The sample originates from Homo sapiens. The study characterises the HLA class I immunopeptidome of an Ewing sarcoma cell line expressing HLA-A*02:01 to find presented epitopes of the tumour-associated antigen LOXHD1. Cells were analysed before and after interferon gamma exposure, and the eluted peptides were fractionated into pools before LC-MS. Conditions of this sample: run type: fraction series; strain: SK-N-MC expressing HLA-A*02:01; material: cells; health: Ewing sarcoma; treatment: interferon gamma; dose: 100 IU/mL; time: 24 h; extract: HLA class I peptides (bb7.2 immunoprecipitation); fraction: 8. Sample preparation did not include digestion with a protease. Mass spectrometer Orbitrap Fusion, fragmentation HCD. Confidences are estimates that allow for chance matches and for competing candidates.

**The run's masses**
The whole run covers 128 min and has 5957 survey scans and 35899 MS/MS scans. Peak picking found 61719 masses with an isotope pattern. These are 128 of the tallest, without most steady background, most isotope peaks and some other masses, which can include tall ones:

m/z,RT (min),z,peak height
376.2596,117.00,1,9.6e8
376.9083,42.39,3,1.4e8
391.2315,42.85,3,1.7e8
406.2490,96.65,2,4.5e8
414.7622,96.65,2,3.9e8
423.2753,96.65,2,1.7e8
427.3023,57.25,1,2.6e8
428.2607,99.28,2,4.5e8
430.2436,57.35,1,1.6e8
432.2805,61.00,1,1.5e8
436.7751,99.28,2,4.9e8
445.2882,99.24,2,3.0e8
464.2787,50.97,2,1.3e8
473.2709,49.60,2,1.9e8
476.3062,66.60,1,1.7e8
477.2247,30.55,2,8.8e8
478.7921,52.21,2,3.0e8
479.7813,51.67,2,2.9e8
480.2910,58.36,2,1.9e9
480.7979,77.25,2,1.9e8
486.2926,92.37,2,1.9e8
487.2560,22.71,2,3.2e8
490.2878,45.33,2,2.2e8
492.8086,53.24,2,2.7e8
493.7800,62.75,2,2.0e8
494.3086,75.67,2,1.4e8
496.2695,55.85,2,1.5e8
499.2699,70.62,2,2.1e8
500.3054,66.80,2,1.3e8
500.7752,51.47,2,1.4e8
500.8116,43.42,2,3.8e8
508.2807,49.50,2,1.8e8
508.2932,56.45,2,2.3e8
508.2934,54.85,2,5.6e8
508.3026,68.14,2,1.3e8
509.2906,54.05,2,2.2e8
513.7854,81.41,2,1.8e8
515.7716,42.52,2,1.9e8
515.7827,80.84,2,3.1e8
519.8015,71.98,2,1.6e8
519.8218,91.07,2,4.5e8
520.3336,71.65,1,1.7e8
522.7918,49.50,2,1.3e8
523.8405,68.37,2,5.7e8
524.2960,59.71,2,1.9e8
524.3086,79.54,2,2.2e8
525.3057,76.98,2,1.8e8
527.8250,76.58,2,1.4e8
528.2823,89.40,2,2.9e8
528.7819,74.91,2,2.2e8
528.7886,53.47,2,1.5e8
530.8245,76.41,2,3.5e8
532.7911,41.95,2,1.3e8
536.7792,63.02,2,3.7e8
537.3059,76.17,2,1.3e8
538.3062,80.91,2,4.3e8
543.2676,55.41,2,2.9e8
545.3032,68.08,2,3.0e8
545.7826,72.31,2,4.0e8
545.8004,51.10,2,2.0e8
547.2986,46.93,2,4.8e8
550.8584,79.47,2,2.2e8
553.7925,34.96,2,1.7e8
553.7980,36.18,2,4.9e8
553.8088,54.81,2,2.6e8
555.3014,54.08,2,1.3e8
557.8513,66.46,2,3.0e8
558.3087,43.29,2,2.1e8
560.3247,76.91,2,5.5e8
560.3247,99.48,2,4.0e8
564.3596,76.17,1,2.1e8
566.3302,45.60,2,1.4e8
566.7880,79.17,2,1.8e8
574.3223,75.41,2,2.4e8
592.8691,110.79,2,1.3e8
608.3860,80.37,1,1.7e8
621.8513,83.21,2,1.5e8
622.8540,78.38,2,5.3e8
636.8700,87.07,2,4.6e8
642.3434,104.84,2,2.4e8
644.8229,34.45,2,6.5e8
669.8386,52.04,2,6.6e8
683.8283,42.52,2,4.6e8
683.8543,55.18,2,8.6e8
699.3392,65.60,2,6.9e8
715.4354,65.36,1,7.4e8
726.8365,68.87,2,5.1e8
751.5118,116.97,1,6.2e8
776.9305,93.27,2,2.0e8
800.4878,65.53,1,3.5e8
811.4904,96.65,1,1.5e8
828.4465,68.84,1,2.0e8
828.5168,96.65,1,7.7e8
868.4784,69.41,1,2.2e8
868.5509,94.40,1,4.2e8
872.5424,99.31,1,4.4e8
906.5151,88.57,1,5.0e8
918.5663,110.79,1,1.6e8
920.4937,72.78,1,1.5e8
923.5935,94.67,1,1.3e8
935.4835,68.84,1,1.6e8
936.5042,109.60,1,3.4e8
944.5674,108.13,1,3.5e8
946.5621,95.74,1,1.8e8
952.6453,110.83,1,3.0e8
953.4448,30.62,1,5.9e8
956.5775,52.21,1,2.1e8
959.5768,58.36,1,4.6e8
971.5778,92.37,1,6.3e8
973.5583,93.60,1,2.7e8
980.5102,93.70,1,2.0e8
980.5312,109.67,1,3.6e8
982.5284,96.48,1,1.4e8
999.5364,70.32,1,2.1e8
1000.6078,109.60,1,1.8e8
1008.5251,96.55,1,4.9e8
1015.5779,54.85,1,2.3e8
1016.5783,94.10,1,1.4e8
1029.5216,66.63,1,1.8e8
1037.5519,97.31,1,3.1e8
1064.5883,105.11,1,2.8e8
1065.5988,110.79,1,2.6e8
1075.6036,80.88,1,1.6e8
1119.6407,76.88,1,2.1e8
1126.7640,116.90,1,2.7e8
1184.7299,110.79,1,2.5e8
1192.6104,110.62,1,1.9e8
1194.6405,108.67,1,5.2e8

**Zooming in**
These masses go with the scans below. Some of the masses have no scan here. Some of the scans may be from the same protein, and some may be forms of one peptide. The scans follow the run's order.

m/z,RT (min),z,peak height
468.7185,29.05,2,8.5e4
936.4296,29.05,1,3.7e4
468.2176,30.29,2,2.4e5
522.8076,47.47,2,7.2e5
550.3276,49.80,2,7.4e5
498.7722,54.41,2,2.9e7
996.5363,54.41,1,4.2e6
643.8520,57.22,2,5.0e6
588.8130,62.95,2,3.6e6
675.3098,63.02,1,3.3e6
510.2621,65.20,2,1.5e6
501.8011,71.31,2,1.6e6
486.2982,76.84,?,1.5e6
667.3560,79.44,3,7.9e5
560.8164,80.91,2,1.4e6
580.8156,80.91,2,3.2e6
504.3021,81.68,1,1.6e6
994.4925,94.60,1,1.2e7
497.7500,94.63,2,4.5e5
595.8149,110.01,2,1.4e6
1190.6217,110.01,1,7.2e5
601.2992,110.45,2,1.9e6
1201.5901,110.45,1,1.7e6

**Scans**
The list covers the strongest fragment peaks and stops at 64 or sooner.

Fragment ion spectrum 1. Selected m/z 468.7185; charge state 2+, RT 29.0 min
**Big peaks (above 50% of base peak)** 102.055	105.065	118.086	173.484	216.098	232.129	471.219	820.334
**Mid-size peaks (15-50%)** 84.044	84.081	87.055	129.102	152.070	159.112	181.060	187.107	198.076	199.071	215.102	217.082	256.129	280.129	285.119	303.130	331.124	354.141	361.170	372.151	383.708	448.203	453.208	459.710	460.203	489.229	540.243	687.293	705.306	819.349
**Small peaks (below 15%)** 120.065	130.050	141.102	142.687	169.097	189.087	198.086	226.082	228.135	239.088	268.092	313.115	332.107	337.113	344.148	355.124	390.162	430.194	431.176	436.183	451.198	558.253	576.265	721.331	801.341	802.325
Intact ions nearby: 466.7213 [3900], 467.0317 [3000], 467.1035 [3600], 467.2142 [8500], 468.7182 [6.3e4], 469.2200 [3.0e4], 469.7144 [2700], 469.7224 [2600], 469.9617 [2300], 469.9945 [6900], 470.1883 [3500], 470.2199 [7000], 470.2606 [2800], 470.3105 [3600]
Top candidate: SQSSVSENV (prob. 99%)
Source protein: Phosphatidylinositol 3-kinase catalytic subunit type 3 (PIK3C3, Q8NEB9)
Marked peaks: imm(E-H2O) at 84.044, imm(N) at 87.055, imm(E) at 102.055, y_1 at 118.086, internal SV-CO at 159.112, internal SV-H2O at 169.097, internal SV at 187.107, internal SE-CO at 189.087, b_2-H2O at 198.086, b_2-NH3 at 199.071, y_2-NH3 at 215.102, b_2 at 216.098, internal SE at 217.082, y_2 at 232.129, b_3-H2O at 285.119, b_3 at 303.130, internal SEN-H2O at 313.115, internal SEN at 331.124, y_3-NH3 at 344.148, y_3 at 361.170, b_4-H2O at 372.151, b_4 at 390.162, y_4-H2O at 430.194, y_4-NH3 at 431.176, y_4 at 448.203, precursor-H2O 2+ at 459.710, precursor-NH3 2+ at 460.203, b_5-H2O at 471.219, b_5 at 489.229, b_6-H2O at 558.253, b_6 at 576.265, b_7-H2O at 687.293, b_7 at 705.306, y_7 at 721.331, b_8-H2O at 801.341, b_8-NH3 at 802.325, b_8 at 819.349

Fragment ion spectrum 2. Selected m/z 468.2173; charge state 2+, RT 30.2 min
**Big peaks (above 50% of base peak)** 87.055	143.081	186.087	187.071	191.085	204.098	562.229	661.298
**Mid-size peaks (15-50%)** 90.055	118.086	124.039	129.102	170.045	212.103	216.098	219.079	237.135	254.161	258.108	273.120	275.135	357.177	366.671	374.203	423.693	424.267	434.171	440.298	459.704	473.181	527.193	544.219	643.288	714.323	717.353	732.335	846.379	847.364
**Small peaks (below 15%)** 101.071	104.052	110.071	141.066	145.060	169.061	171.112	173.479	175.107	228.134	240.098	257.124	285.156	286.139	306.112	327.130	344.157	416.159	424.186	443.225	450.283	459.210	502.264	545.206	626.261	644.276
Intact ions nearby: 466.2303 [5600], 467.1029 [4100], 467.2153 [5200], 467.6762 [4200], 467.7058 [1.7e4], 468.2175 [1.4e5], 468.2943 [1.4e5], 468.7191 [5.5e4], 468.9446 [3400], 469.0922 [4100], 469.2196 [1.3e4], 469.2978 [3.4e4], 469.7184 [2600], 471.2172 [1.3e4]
Top candidate: SMSQGAVANA (prob. 99%)
Source protein: RNA-binding protein 14 (RBM14, Q96PK6)
Marked peaks: imm(N) at 87.055, y_1 at 90.055, imm(Q) at 101.071, imm(M) at 104.052, internal AV at 171.112, y_2-H2O at 186.087, y_2-NH3 at 187.071, a_2 at 191.085, y_2 at 204.098, internal SQ at 216.098, b_2 at 219.079, internal GAV at 228.134, y_3-H2O at 257.124, y_3-NH3 at 258.108, internal SQG at 273.120, y_3 at 275.135, internal VAN at 285.156, b_3 at 306.112, internal SQGA at 344.157, y_4-NH3 at 357.177, y_4 at 374.203, b_4-H2O at 416.159, b_4 at 434.171, precursor-H2O 2+ at 459.210, precursor-NH3 2+ at 459.704, b_5-H2O at 473.181, y_6 at 502.264, b_6-H2O at 544.219, b_6-NH3 at 545.206, b_6 at 562.229, b_7-H2O at 643.288, b_7-NH3 at 644.276, b_7 at 661.298, b_8-H2O at 714.323, y_8 at 717.353, b_8 at 732.335, b_9 at 846.379

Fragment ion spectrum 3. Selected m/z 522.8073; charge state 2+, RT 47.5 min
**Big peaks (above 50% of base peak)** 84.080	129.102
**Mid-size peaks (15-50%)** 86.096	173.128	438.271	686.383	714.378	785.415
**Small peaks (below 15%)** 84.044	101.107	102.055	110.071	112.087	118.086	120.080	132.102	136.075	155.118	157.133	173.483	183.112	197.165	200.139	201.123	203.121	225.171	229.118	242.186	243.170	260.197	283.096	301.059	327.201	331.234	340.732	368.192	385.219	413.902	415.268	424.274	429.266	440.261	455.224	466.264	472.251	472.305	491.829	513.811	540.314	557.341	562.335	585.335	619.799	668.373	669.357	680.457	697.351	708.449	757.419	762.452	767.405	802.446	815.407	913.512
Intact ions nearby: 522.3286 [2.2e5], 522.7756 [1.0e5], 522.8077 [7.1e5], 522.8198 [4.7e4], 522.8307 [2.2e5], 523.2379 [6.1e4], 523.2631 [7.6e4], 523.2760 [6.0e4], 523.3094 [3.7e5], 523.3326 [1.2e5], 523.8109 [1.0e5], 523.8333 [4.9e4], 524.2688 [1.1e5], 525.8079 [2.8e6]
Top candidate: RLDSIEAKL (prob. 99%)
Source protein: Protein BANP (BANP, Q8N9N5)
Marked peaks: imm(E-H2O) at 84.044, imm(K-NH3) at 84.080, imm(L/I) at 86.096, imm(K) at 101.107, imm(E) at 102.055, imm(R-NH3) at 112.087, y_1 at 132.102, y_2-H2O at 242.186, y_2-NH3 at 243.170, y_2 at 260.197, y_3 at 331.234, b_3-NH3 at 368.192, b_3 at 385.219, b_4-NH3 at 455.224, b_4 at 472.251, a_5 at 557.341, b_5 at 585.335, a_6 at 686.383, b_6-NH3 at 697.351, b_6 at 714.378, a_7 at 757.419, b_7-H2O at 767.405, b_7 at 785.415, b_8 at 913.512

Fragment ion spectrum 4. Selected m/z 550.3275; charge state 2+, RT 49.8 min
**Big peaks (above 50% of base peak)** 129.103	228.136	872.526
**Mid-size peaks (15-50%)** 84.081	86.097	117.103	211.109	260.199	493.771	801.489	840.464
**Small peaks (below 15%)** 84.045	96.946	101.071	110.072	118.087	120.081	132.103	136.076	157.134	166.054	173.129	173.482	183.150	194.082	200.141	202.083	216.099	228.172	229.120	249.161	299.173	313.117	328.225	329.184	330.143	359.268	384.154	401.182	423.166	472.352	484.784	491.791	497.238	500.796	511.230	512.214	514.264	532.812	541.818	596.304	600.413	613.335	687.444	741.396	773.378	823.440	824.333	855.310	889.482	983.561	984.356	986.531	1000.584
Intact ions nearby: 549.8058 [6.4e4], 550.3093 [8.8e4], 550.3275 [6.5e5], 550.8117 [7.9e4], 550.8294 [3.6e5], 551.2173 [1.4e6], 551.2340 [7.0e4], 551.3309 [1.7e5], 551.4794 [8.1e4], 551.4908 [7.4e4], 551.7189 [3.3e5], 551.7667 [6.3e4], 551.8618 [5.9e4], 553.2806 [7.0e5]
Top candidate: VQANSGAIVKL (prob. 99%)
Source protein: Spectrin alpha chain, non-erythrocytic 1 (SPTAN1, Q13813)
Marked peaks: imm(Q-NH3) at 84.045, imm(K-NH3) at 84.081, imm(L/I) at 86.097, imm(Q) at 101.071, y_1 at 132.103, a_2 at 200.141, internal NS at 202.083, b_2-NH3 at 211.109, internal SGA at 216.099, b_2 at 228.136, internal VK at 228.172, y_2 at 260.199, b_3 at 299.173, internal SGAI at 329.184, internal ANSG at 330.143, y_3 at 359.268, internal QANS at 401.182, y_4 at 472.352, b_10 2+ at 484.784, y_10-H2O 2+ at 491.791, y_10 2+ at 500.796, precursor-NH3 2+ at 541.818, y_6 at 600.413, y_7 at 687.444, b_8 at 741.396, y_8 at 801.489, b_9-NH3 at 823.440, b_9 at 840.464, y_9 at 872.526, y_10-NH3 at 983.561, y_10 at 1000.584

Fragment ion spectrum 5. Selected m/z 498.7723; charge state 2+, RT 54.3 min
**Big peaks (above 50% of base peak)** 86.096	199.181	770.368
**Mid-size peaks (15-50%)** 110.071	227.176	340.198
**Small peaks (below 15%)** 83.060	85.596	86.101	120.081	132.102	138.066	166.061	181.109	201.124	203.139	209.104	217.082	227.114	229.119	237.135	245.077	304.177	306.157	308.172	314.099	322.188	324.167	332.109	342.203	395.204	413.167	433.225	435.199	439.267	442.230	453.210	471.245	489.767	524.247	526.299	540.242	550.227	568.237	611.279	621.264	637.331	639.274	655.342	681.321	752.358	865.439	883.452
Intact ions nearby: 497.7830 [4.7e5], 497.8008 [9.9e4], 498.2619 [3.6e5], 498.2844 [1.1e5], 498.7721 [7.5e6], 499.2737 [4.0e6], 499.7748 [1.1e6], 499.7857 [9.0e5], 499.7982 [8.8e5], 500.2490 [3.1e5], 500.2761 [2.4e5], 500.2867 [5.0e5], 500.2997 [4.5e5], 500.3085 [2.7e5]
Top candidate: LIDESVHAL (prob. 99%)
Source protein: Phosphatidylinositol 3-kinase catalytic subunit type 3 (PIK3C3, Q8NEB9)
Marked peaks: imm(L/I) at 86.096, imm(H) at 110.071, y_1 at 132.102, internal HA-CO at 181.109, a_2 at 199.181, internal ID-CO at 201.124, y_2 at 203.139, internal HA at 209.104, internal ES at 217.082, b_2 at 227.176, internal ID at 229.119, internal VH at 237.135, internal DE at 245.077, internal SVH-H2O at 306.157, internal VHA at 308.172, internal DES-H2O at 314.099, y_3-H2O at 322.188, internal SVH at 324.167, internal DES at 332.109, y_3 at 340.198, b_3 at 342.203, internal SVHA at 395.204, b_8 2+ at 433.225, y_4 at 439.267, y_8 2+ at 442.230, internal ESVH at 453.210, b_4 at 471.245, precursor-H2O 2+ at 489.767, y_5 at 526.299, y_6-H2O at 637.331, y_6 at 655.342, y_7-H2O at 752.358, y_7 at 770.368, b_8 at 865.439, y_8 at 883.452

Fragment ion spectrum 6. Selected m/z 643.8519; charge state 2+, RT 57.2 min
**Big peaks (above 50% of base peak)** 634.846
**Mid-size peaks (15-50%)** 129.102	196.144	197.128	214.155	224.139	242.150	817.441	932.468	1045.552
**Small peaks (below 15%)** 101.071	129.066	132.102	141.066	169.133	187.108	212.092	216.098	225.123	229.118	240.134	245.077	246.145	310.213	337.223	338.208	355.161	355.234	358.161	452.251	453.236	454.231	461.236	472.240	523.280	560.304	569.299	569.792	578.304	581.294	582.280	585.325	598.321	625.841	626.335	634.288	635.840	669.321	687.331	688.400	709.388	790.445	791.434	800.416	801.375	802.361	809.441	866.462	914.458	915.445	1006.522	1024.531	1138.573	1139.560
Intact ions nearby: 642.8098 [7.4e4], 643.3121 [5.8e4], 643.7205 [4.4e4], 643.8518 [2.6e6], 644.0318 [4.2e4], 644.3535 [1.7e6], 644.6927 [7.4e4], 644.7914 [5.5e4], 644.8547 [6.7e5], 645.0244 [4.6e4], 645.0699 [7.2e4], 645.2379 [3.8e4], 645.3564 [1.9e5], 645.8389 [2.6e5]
Top candidate: QLIDEKVGGTNL (prob. 99%)
Source protein: Far upstream element-binding protein 3 (FUBP3, Q96I24)
Marked peaks: a_1 at 101.071, y_1 at 132.102, a_2 at 214.155, internal TN at 216.098, b_2-H2O at 224.139, b_2-NH3 at 225.123, y_2-NH3 at 229.118, b_2 at 242.150, internal DE at 245.077, y_2 at 246.145, b_3-H2O at 337.223, b_3-NH3 at 338.208, b_3 at 355.234, internal IDE at 358.161, b_4-H2O at 452.251, b_4-NH3 at 453.236, y_5 at 461.236, internal DEKV at 472.240, y_10 2+ at 523.280, y_6 at 560.304, b_11-H2O 2+ at 569.299, b_11-NH3 2+ at 569.792, b_11 2+ at 578.304, b_5-H2O at 581.294, b_5-NH3 at 582.280, precursor-H2O 2+ at 634.846, y_7 at 688.400, b_6-H2O at 709.388, y_8-NH3 at 800.416, b_7-NH3 at 809.441, y_8 at 817.441, b_8-NH3 at 866.462, y_9-H2O at 914.458, y_9-NH3 at 915.445, y_9 at 932.468, b_10-NH3 at 1024.531, y_10 at 1045.552, b_11-NH3 at 1138.573

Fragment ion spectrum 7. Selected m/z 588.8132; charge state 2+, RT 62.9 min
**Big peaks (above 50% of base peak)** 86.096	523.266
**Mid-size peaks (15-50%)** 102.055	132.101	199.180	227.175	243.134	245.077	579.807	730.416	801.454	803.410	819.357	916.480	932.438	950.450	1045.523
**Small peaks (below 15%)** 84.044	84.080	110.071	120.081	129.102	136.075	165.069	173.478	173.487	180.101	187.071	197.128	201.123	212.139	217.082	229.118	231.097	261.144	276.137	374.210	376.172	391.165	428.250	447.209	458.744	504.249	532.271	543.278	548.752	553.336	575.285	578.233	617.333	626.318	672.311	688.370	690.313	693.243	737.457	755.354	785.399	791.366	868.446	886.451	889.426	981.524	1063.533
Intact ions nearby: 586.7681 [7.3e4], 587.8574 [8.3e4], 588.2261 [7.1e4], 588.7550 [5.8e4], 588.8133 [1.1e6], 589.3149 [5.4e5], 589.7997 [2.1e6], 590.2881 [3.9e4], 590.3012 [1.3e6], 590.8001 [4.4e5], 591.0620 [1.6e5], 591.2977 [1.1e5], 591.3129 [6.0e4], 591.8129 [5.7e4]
Top candidate: ILM(+15.99)KDLADEL (prob. 99%)
Source protein: L-lactate dehydrogenase A chain (LDHA, P00338)
Marked peaks: imm(E-H2O) at 84.044, imm(K-NH3) at 84.080, imm(L/I) at 86.096, imm(E) at 102.055, y_1 at 132.101, internal AD at 187.071, a_2 at 199.180, internal DL-CO at 201.123, internal DE-CO at 217.082, b_2 at 227.175, internal DL at 229.118, y_2-H2O at 243.134, internal DE at 245.077, y_2 at 261.144, internal M(+15.99)K at 276.137, b_3 at 374.210, y_3 at 376.172, internal M(+15.99)KD at 391.165, internal KDLA at 428.250, y_4 at 447.209, b_8 2+ at 458.744, internal LM(+15.99)KD at 504.249, b_9 2+ at 523.266, y_9 2+ at 532.271, b_5-CH4SO at 553.336, precursor-H2O 2+ at 579.807, b_5 at 617.333, b_6 at 730.416, b_7-CH4SO at 737.457, y_7-H2O at 785.399, b_7 at 801.454, y_7 at 803.410, y_8-CH4SO at 886.451, b_8 at 916.480, y_8-H2O at 932.438, y_8 at 950.450, b_9-CH4SO at 981.524, b_9 at 1045.523, y_9 at 1063.533

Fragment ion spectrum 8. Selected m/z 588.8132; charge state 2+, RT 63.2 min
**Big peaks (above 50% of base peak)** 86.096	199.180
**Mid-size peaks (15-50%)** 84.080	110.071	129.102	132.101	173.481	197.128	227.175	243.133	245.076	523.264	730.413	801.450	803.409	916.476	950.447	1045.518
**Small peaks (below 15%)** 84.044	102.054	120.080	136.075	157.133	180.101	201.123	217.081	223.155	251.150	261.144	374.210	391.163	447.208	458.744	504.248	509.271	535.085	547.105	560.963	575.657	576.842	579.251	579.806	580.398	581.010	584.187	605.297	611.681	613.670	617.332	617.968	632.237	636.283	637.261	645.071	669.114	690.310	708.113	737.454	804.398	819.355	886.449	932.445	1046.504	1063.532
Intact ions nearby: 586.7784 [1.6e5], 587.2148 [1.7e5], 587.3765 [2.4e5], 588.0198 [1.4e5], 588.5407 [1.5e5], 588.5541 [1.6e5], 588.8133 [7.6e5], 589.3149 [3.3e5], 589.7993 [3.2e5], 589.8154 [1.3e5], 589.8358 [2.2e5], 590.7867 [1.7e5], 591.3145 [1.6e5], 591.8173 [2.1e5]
The same precursor as scan 7 and at about the same time. Recurring here: that scan's b_9, b_9 2+, y_1, y_2, y_4, y_7, y_8 and y_9.
Top candidate: ILM(+15.99)KDLADEL (prob. 99%)
Source protein: L-lactate dehydrogenase A chain (LDHA, P00338)
Marked peaks: imm(E-H2O) at 84.044, imm(K-NH3) at 84.080, imm(L/I) at 86.096, imm(E) at 102.054, y_1 at 132.101, a_2 at 199.180, internal DE-CO at 217.081, b_2 at 227.175, y_2-H2O at 243.133, internal DE at 245.076, y_2 at 261.144, b_3 at 374.210, internal M(+15.99)KD at 391.163, y_4 at 447.208, b_8 2+ at 458.744, internal LM(+15.99)KD at 504.248, b_9 2+ at 523.264, precursor-H2O 2+ at 579.806, b_5 at 617.332, b_6 at 730.413, b_7-CH4SO at 737.454, b_7 at 801.450, y_7 at 803.409, y_8-CH4SO at 886.449, b_8 at 916.476, y_8-H2O at 932.445, y_8 at 950.447, b_9 at 1045.518, y_9-NH3 at 1046.504, y_9 at 1063.532

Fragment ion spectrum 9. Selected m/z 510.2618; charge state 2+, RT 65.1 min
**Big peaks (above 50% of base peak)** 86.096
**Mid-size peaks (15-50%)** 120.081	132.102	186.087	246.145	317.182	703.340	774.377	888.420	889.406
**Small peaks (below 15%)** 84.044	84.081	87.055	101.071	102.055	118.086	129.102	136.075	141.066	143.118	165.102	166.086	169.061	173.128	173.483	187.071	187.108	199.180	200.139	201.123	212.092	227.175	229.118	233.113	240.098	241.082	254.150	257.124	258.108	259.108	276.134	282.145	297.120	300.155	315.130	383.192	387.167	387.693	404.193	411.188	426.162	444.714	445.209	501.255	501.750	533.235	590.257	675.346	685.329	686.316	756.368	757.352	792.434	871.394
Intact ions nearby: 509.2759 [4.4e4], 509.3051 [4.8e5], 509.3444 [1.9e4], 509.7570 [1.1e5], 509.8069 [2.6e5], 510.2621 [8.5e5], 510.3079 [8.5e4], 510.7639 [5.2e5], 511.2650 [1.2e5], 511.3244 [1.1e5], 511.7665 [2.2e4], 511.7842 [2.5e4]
Top candidate: FQQEGIANI (prob. 98%)
Source protein: Spectrin alpha chain, non-erythrocytic 1 (SPTAN1, Q13813)
Marked peaks: imm(E-H2O) at 84.044, imm(L/I) at 86.096, imm(N) at 87.055, imm(Q) at 101.071, imm(E) at 102.055, imm(F) at 120.081, y_1 at 132.102, internal EG-H2O at 169.061, internal AN at 186.087, internal EG at 187.071, y_2-NH3 at 229.118, internal QE-H2O at 240.098, y_2 at 246.145, internal QQ at 257.124, internal QE at 258.108, b_2-NH3 at 259.108, b_2 at 276.134, internal QEG-H2O at 297.120, y_3-NH3 at 300.155, internal QEG at 315.130, y_3 at 317.182, b_3-NH3 at 387.167, b_3 at 404.193, precursor-H2O 2+ at 501.255, precursor-NH3 2+ at 501.750, b_4 at 533.235, b_5 at 590.257, a_6 at 675.346, b_6-H2O at 685.329, b_6-NH3 at 686.316, b_6 at 703.340, b_7-H2O at 756.368, b_7-NH3 at 757.352, b_7 at 774.377, b_8-NH3 at 871.394, b_8 at 888.420

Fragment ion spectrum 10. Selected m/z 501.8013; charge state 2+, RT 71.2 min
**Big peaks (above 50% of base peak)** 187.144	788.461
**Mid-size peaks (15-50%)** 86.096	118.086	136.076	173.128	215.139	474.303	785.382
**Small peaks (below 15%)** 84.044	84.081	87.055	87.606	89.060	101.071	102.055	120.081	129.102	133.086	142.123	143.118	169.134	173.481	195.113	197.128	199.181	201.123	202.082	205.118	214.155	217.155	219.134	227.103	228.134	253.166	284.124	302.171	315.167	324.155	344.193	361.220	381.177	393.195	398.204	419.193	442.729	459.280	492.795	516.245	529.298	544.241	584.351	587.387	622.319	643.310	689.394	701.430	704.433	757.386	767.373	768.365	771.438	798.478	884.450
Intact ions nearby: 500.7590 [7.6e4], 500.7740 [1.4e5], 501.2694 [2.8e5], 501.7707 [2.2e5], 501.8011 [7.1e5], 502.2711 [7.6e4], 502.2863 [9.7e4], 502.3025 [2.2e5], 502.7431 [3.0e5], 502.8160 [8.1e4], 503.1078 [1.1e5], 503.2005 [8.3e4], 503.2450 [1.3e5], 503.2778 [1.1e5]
Top candidate: TLSNLLRSV (prob. 99%)
Source protein: DNA ligase 1 (LIG1, P18858)
Marked peaks: imm(L/I) at 86.096, imm(N) at 87.055, y_1 at 118.086, internal LS-CO at 173.128, a_2 at 187.144, b_2-H2O at 197.128, internal LS at 201.123, internal SN at 202.082, y_2 at 205.118, b_2 at 215.139, internal NL at 228.134, b_3 at 302.171, internal LSN at 315.167, y_3-NH3 at 344.193, y_3 at 361.220, b_4-H2O at 398.204, y_4 at 474.303, precursor-H2O 2+ at 492.795, b_5 at 529.298, y_5 at 587.387, y_6 at 701.430, y_7-NH3 at 771.438, y_7 at 788.461, b_7 at 798.478

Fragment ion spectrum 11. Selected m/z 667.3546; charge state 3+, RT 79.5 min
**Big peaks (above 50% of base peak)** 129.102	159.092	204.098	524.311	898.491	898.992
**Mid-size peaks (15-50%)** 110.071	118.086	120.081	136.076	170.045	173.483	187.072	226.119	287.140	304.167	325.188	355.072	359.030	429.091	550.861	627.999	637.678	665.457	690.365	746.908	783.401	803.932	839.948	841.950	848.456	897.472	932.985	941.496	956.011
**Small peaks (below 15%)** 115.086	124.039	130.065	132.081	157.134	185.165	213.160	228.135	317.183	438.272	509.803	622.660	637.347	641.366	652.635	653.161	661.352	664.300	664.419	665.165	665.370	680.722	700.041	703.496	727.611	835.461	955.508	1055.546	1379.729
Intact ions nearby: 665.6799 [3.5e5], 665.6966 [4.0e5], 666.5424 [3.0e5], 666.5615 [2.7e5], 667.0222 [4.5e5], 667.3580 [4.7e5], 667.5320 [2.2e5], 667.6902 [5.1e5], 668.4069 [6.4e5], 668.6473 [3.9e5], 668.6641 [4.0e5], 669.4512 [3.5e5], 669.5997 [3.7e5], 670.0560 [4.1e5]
Top candidate: unknown

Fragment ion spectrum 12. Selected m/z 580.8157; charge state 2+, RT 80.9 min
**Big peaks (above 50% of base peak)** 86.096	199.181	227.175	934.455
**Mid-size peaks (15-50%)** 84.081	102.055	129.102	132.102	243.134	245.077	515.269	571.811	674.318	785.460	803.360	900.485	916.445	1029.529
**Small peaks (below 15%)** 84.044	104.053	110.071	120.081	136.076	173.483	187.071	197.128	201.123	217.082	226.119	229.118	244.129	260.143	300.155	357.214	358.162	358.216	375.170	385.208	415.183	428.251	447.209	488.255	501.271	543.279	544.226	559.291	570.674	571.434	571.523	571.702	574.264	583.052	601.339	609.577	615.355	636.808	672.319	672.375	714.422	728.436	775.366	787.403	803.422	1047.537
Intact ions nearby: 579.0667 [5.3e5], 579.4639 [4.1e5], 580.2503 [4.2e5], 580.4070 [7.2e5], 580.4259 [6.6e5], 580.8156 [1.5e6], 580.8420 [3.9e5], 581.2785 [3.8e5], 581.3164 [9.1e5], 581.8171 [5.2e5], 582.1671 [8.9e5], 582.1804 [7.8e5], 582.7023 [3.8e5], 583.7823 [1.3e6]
Relative to scan 7, the neutral mass is about 16.00 Da lighter. Shared peaks include scan 7's b_2, y_1, y_4 and y_7. Moved by the same mass: that scan's b_3 to 358.216, b_5 to 601.339, b_6 to 714.422, b_7 to 785.460, b_8 to 900.485.
Top candidate: ILMKDLADEL (prob. 99%)
Source protein: L-lactate dehydrogenase A chain (LDHA, P00338)
Marked peaks: imm(E-H2O) at 84.044, imm(K-NH3) at 84.081, imm(L/I) at 86.096, imm(E) at 102.055, imm(M) at 104.053, y_1 at 132.102, internal AD at 187.071, a_2 at 199.181, internal DL-CO at 201.123, internal DE-CO at 217.082, b_2 at 227.175, internal DL at 229.118, y_2-H2O at 243.134, internal KD at 244.129, internal DE at 245.077, internal MK at 260.143, internal DLA at 300.155, internal KDL at 357.214, y_3-H2O at 358.162, b_3 at 358.216, internal MKD at 375.170, internal DLAD at 415.183, internal KDLA at 428.251, y_4 at 447.209, internal LMKD at 488.255, b_9 2+ at 515.269, precursor-H2O 2+ at 571.811, b_5 at 601.339, b_6 at 714.422, b_7 at 785.460, y_7 at 803.422, b_8 at 900.485, y_8-H2O at 916.445, y_8 at 934.455, b_9 at 1029.529, y_9 at 1047.537

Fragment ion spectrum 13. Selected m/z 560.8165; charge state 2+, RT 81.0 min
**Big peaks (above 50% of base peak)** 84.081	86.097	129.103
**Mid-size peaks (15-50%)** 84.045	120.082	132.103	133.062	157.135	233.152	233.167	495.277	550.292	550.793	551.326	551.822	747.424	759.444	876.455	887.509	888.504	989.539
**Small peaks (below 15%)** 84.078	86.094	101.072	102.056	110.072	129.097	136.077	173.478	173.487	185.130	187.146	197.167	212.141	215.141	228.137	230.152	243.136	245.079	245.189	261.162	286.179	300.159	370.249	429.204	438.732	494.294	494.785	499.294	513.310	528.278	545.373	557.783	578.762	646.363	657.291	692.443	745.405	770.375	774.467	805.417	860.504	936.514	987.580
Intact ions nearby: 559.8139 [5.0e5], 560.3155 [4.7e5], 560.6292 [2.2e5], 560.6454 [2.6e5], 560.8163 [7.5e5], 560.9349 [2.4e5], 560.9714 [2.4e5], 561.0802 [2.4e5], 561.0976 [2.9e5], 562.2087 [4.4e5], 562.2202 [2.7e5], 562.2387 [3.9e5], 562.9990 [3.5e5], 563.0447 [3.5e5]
Top candidate: ALDEFATKLI (prob. 99%)
Source protein: Spectrin alpha chain, non-erythrocytic 1 (SPTAN1, Q13813)
Marked peaks: imm(E-H2O) at 84.045, imm(K-NH3) at 84.081, imm(L/I) at 86.097, imm(E) at 102.056, imm(F) at 120.082, y_1 at 132.103, a_2 at 157.135, b_2 at 185.130, y_2 at 245.189, b_3 at 300.159, b_4 at 429.204, b_8 2+ at 438.732, b_9 2+ at 495.277, y_5 at 545.373, precursor-H2O 2+ at 551.822, y_6 at 692.443, b_8 at 876.455, y_8 at 936.514, b_9 at 989.539
Apparently also in the isolation window: KLQEFLQTL, 2+, precursor 560.32. Ions: y_2 at 233.152, b_3 at 370.249, b_4 at 499.294, b_5 at 646.363, b_6 at 759.444, b_7 at 887.509

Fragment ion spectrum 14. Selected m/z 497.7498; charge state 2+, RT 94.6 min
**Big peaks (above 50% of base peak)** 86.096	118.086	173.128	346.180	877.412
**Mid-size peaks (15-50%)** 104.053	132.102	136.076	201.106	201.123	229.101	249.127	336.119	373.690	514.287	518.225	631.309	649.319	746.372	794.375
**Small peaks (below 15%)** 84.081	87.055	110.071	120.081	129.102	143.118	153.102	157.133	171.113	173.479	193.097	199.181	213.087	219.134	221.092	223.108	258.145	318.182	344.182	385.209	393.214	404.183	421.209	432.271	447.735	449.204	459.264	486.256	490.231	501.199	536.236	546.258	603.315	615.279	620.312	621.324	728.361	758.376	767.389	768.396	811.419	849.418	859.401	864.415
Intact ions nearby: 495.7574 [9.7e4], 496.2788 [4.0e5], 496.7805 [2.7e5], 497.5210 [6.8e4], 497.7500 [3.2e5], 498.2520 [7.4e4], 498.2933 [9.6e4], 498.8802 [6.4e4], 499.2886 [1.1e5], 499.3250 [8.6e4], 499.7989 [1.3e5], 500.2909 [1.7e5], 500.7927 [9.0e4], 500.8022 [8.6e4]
Top candidate: SLGYDLPMV (prob. 99%)
Source protein: Spectrin alpha chain, non-erythrocytic 1 (SPTAN1, Q13813)
Marked peaks: imm(L/I) at 86.096, imm(M) at 104.053, y_1 at 118.086, imm(Y) at 136.076, internal LG-CO at 143.118, internal LG at 171.113, a_2 at 173.128, internal GY-CO at 193.097, internal PM-CO at 201.106, b_2 at 201.123, internal GY at 221.092, internal PM at 229.101, y_2 at 249.127, b_3 at 258.145, internal GYD at 336.119, y_3 at 346.180, a_4 at 393.214, b_4 at 421.209, internal LGYD at 449.204, y_4 at 459.264, b_5-H2O at 518.225, b_5 at 536.236, a_6 at 621.324, b_6-H2O at 631.309, b_6 at 649.319, b_7-H2O at 728.361, b_7 at 746.372, y_7 at 794.375, a_8 at 849.418, b_8-H2O at 859.401, b_8 at 877.412

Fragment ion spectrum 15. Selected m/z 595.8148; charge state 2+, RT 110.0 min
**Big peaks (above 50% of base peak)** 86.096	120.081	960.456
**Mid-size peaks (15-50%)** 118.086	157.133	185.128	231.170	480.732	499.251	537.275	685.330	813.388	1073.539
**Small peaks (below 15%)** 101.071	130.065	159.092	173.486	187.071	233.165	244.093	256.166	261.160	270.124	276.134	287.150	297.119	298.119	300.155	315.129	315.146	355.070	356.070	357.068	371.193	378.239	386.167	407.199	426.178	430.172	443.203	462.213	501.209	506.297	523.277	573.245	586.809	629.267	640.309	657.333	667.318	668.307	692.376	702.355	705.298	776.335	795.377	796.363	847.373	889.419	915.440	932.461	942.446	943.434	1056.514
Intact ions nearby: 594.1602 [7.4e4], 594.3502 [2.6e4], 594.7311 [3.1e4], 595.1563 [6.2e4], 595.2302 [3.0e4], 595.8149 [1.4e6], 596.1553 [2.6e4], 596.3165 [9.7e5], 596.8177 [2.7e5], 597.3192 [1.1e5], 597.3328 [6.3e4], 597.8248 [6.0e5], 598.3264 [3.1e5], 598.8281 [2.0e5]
Top candidate: ALADQWQFLV (prob. 99%)
Source protein: Spectrin alpha chain, non-erythrocytic 1 (SPTAN1, Q13813)
Marked peaks: imm(L/I) at 86.096, imm(Q) at 101.071, y_1 at 118.086, imm(F) at 120.081, a_2 at 157.133, imm(W) at 159.092, b_2 at 185.128, internal AD at 187.071, y_2 at 231.170, internal FL-CO at 233.165, internal DQ at 244.093, b_3 at 256.166, internal FL at 261.160, internal QF at 276.134, internal QW-CO at 287.150, internal LAD at 300.155, internal ADQ at 315.129, internal QW at 315.146, b_4 at 371.193, y_3 at 378.239, internal DQW at 430.172, internal QWQ at 443.203, internal WQF at 462.213, b_5 at 499.251, internal ADQW at 501.209, y_4 at 506.297, precursor-H2O 2+ at 586.809, a_6 at 657.333, b_6-H2O at 667.318, b_6-NH3 at 668.307, b_6 at 685.330, y_5 at 692.376, b_7-H2O at 795.377, b_7-NH3 at 796.363, b_7 at 813.388, a_8 at 932.461, b_8-H2O at 942.446, b_8-NH3 at 943.434, b_8 at 960.456, b_9-NH3 at 1056.514, b_9 at 1073.539

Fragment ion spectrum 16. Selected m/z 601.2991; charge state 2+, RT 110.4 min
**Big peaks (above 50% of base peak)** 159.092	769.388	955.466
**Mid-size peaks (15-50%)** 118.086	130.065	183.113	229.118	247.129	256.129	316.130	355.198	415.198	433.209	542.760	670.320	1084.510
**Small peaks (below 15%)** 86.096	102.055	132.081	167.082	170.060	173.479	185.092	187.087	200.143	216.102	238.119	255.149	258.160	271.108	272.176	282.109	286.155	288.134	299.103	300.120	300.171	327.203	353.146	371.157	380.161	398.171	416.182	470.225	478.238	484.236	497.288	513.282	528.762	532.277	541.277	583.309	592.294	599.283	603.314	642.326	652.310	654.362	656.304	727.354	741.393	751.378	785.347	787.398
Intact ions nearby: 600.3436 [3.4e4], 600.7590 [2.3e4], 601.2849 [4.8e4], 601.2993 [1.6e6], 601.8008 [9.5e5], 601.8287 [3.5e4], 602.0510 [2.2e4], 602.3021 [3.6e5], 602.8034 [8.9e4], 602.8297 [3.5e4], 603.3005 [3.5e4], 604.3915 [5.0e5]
Top candidate: WLDPSAVWEV (prob. 99%)
Source protein: DNA ligase 1 (LIG1, P18858)
Marked peaks: imm(L/I) at 86.096, imm(E) at 102.055, y_1 at 118.086, imm(W) at 159.092, internal PS-H2O at 167.082, internal PS at 185.092, y_2-H2O at 229.118, internal PSA-H2O at 238.119, y_2 at 247.129, internal PSA at 256.129, internal VW-CO at 258.160, a_2 at 272.176, internal DPS-H2O at 282.109, internal VW at 286.155, internal WE-CO at 288.134, internal DPS at 300.120, b_2 at 300.171, internal WE at 316.130, internal PSAV at 355.198, internal DPSA at 371.157, b_3 at 415.198, y_3 at 433.209, y_4 at 532.277, internal PSAVW at 541.277, precursor-H2O 2+ at 592.294, b_5 at 599.283, y_5 at 603.314, a_6 at 642.326, b_6-H2O at 652.310, b_6 at 670.320, a_7 at 741.393, b_7-H2O at 751.378, b_7 at 769.388, y_7 at 787.398, b_8 at 955.466, b_9 at 1084.510

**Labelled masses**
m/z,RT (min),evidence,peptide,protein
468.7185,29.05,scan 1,SQSSVSENV,PIK3C3
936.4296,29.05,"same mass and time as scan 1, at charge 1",SQSSVSENV,PIK3C3
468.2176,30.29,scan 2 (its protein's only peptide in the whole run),SMSQGAVANA,RBM14 (rests on one peptide)
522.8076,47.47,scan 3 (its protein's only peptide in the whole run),RLDSIEAKL,BANP (rests on one peptide)
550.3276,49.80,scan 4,VQANSGAIVKL,SPTAN1
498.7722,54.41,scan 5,LIDESVHAL,PIK3C3
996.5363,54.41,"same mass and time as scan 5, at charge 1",LIDESVHAL,PIK3C3
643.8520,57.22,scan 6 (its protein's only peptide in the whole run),QLIDEKVGGTNL,FUBP3 (rests on one peptide)
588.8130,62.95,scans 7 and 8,ILM(+15.99)KDLADEL,LDHA
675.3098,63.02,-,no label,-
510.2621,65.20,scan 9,FQQEGIANI,SPTAN1
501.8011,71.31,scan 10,TLSNLLRSV,LIG1
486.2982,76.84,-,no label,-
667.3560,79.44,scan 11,no label,-
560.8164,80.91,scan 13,ALDEFATKLI,SPTAN1
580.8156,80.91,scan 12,ILMKDLADEL,LDHA
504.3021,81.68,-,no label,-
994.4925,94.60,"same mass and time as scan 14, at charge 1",SLGYDLPMV,SPTAN1
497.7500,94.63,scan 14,SLGYDLPMV,SPTAN1
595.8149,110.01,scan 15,ALADQWQFLV,SPTAN1
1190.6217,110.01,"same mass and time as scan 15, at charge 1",ALADQWQFLV,SPTAN1
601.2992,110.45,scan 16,WLDPSAVWEV,LIG1
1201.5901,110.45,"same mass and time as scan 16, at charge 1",WLDPSAVWEV,LIG1

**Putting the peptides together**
- Scans 1 and 5: 2 peptides of Phosphatidylinositol 3-kinase catalytic subunit type 3 (PIK3C3, Q8NEB9). These scans cover residues 422-430 and 862-870 of its 887 residues.
- Scans 4, 9, 13, 14 and 15: 5 peptides of Spectrin alpha chain, non-erythrocytic 1 (SPTAN1, Q13813). These scans cover residues 92-102, 525-534, 1635-1644, 2028-2036 and 2354-2362 of its 2472 residues.
- Scans 10 and 16: 2 peptides of DNA ligase 1 (LIG1, P18858). These scans cover residues 311-319 and 835-844 of its 919 residues.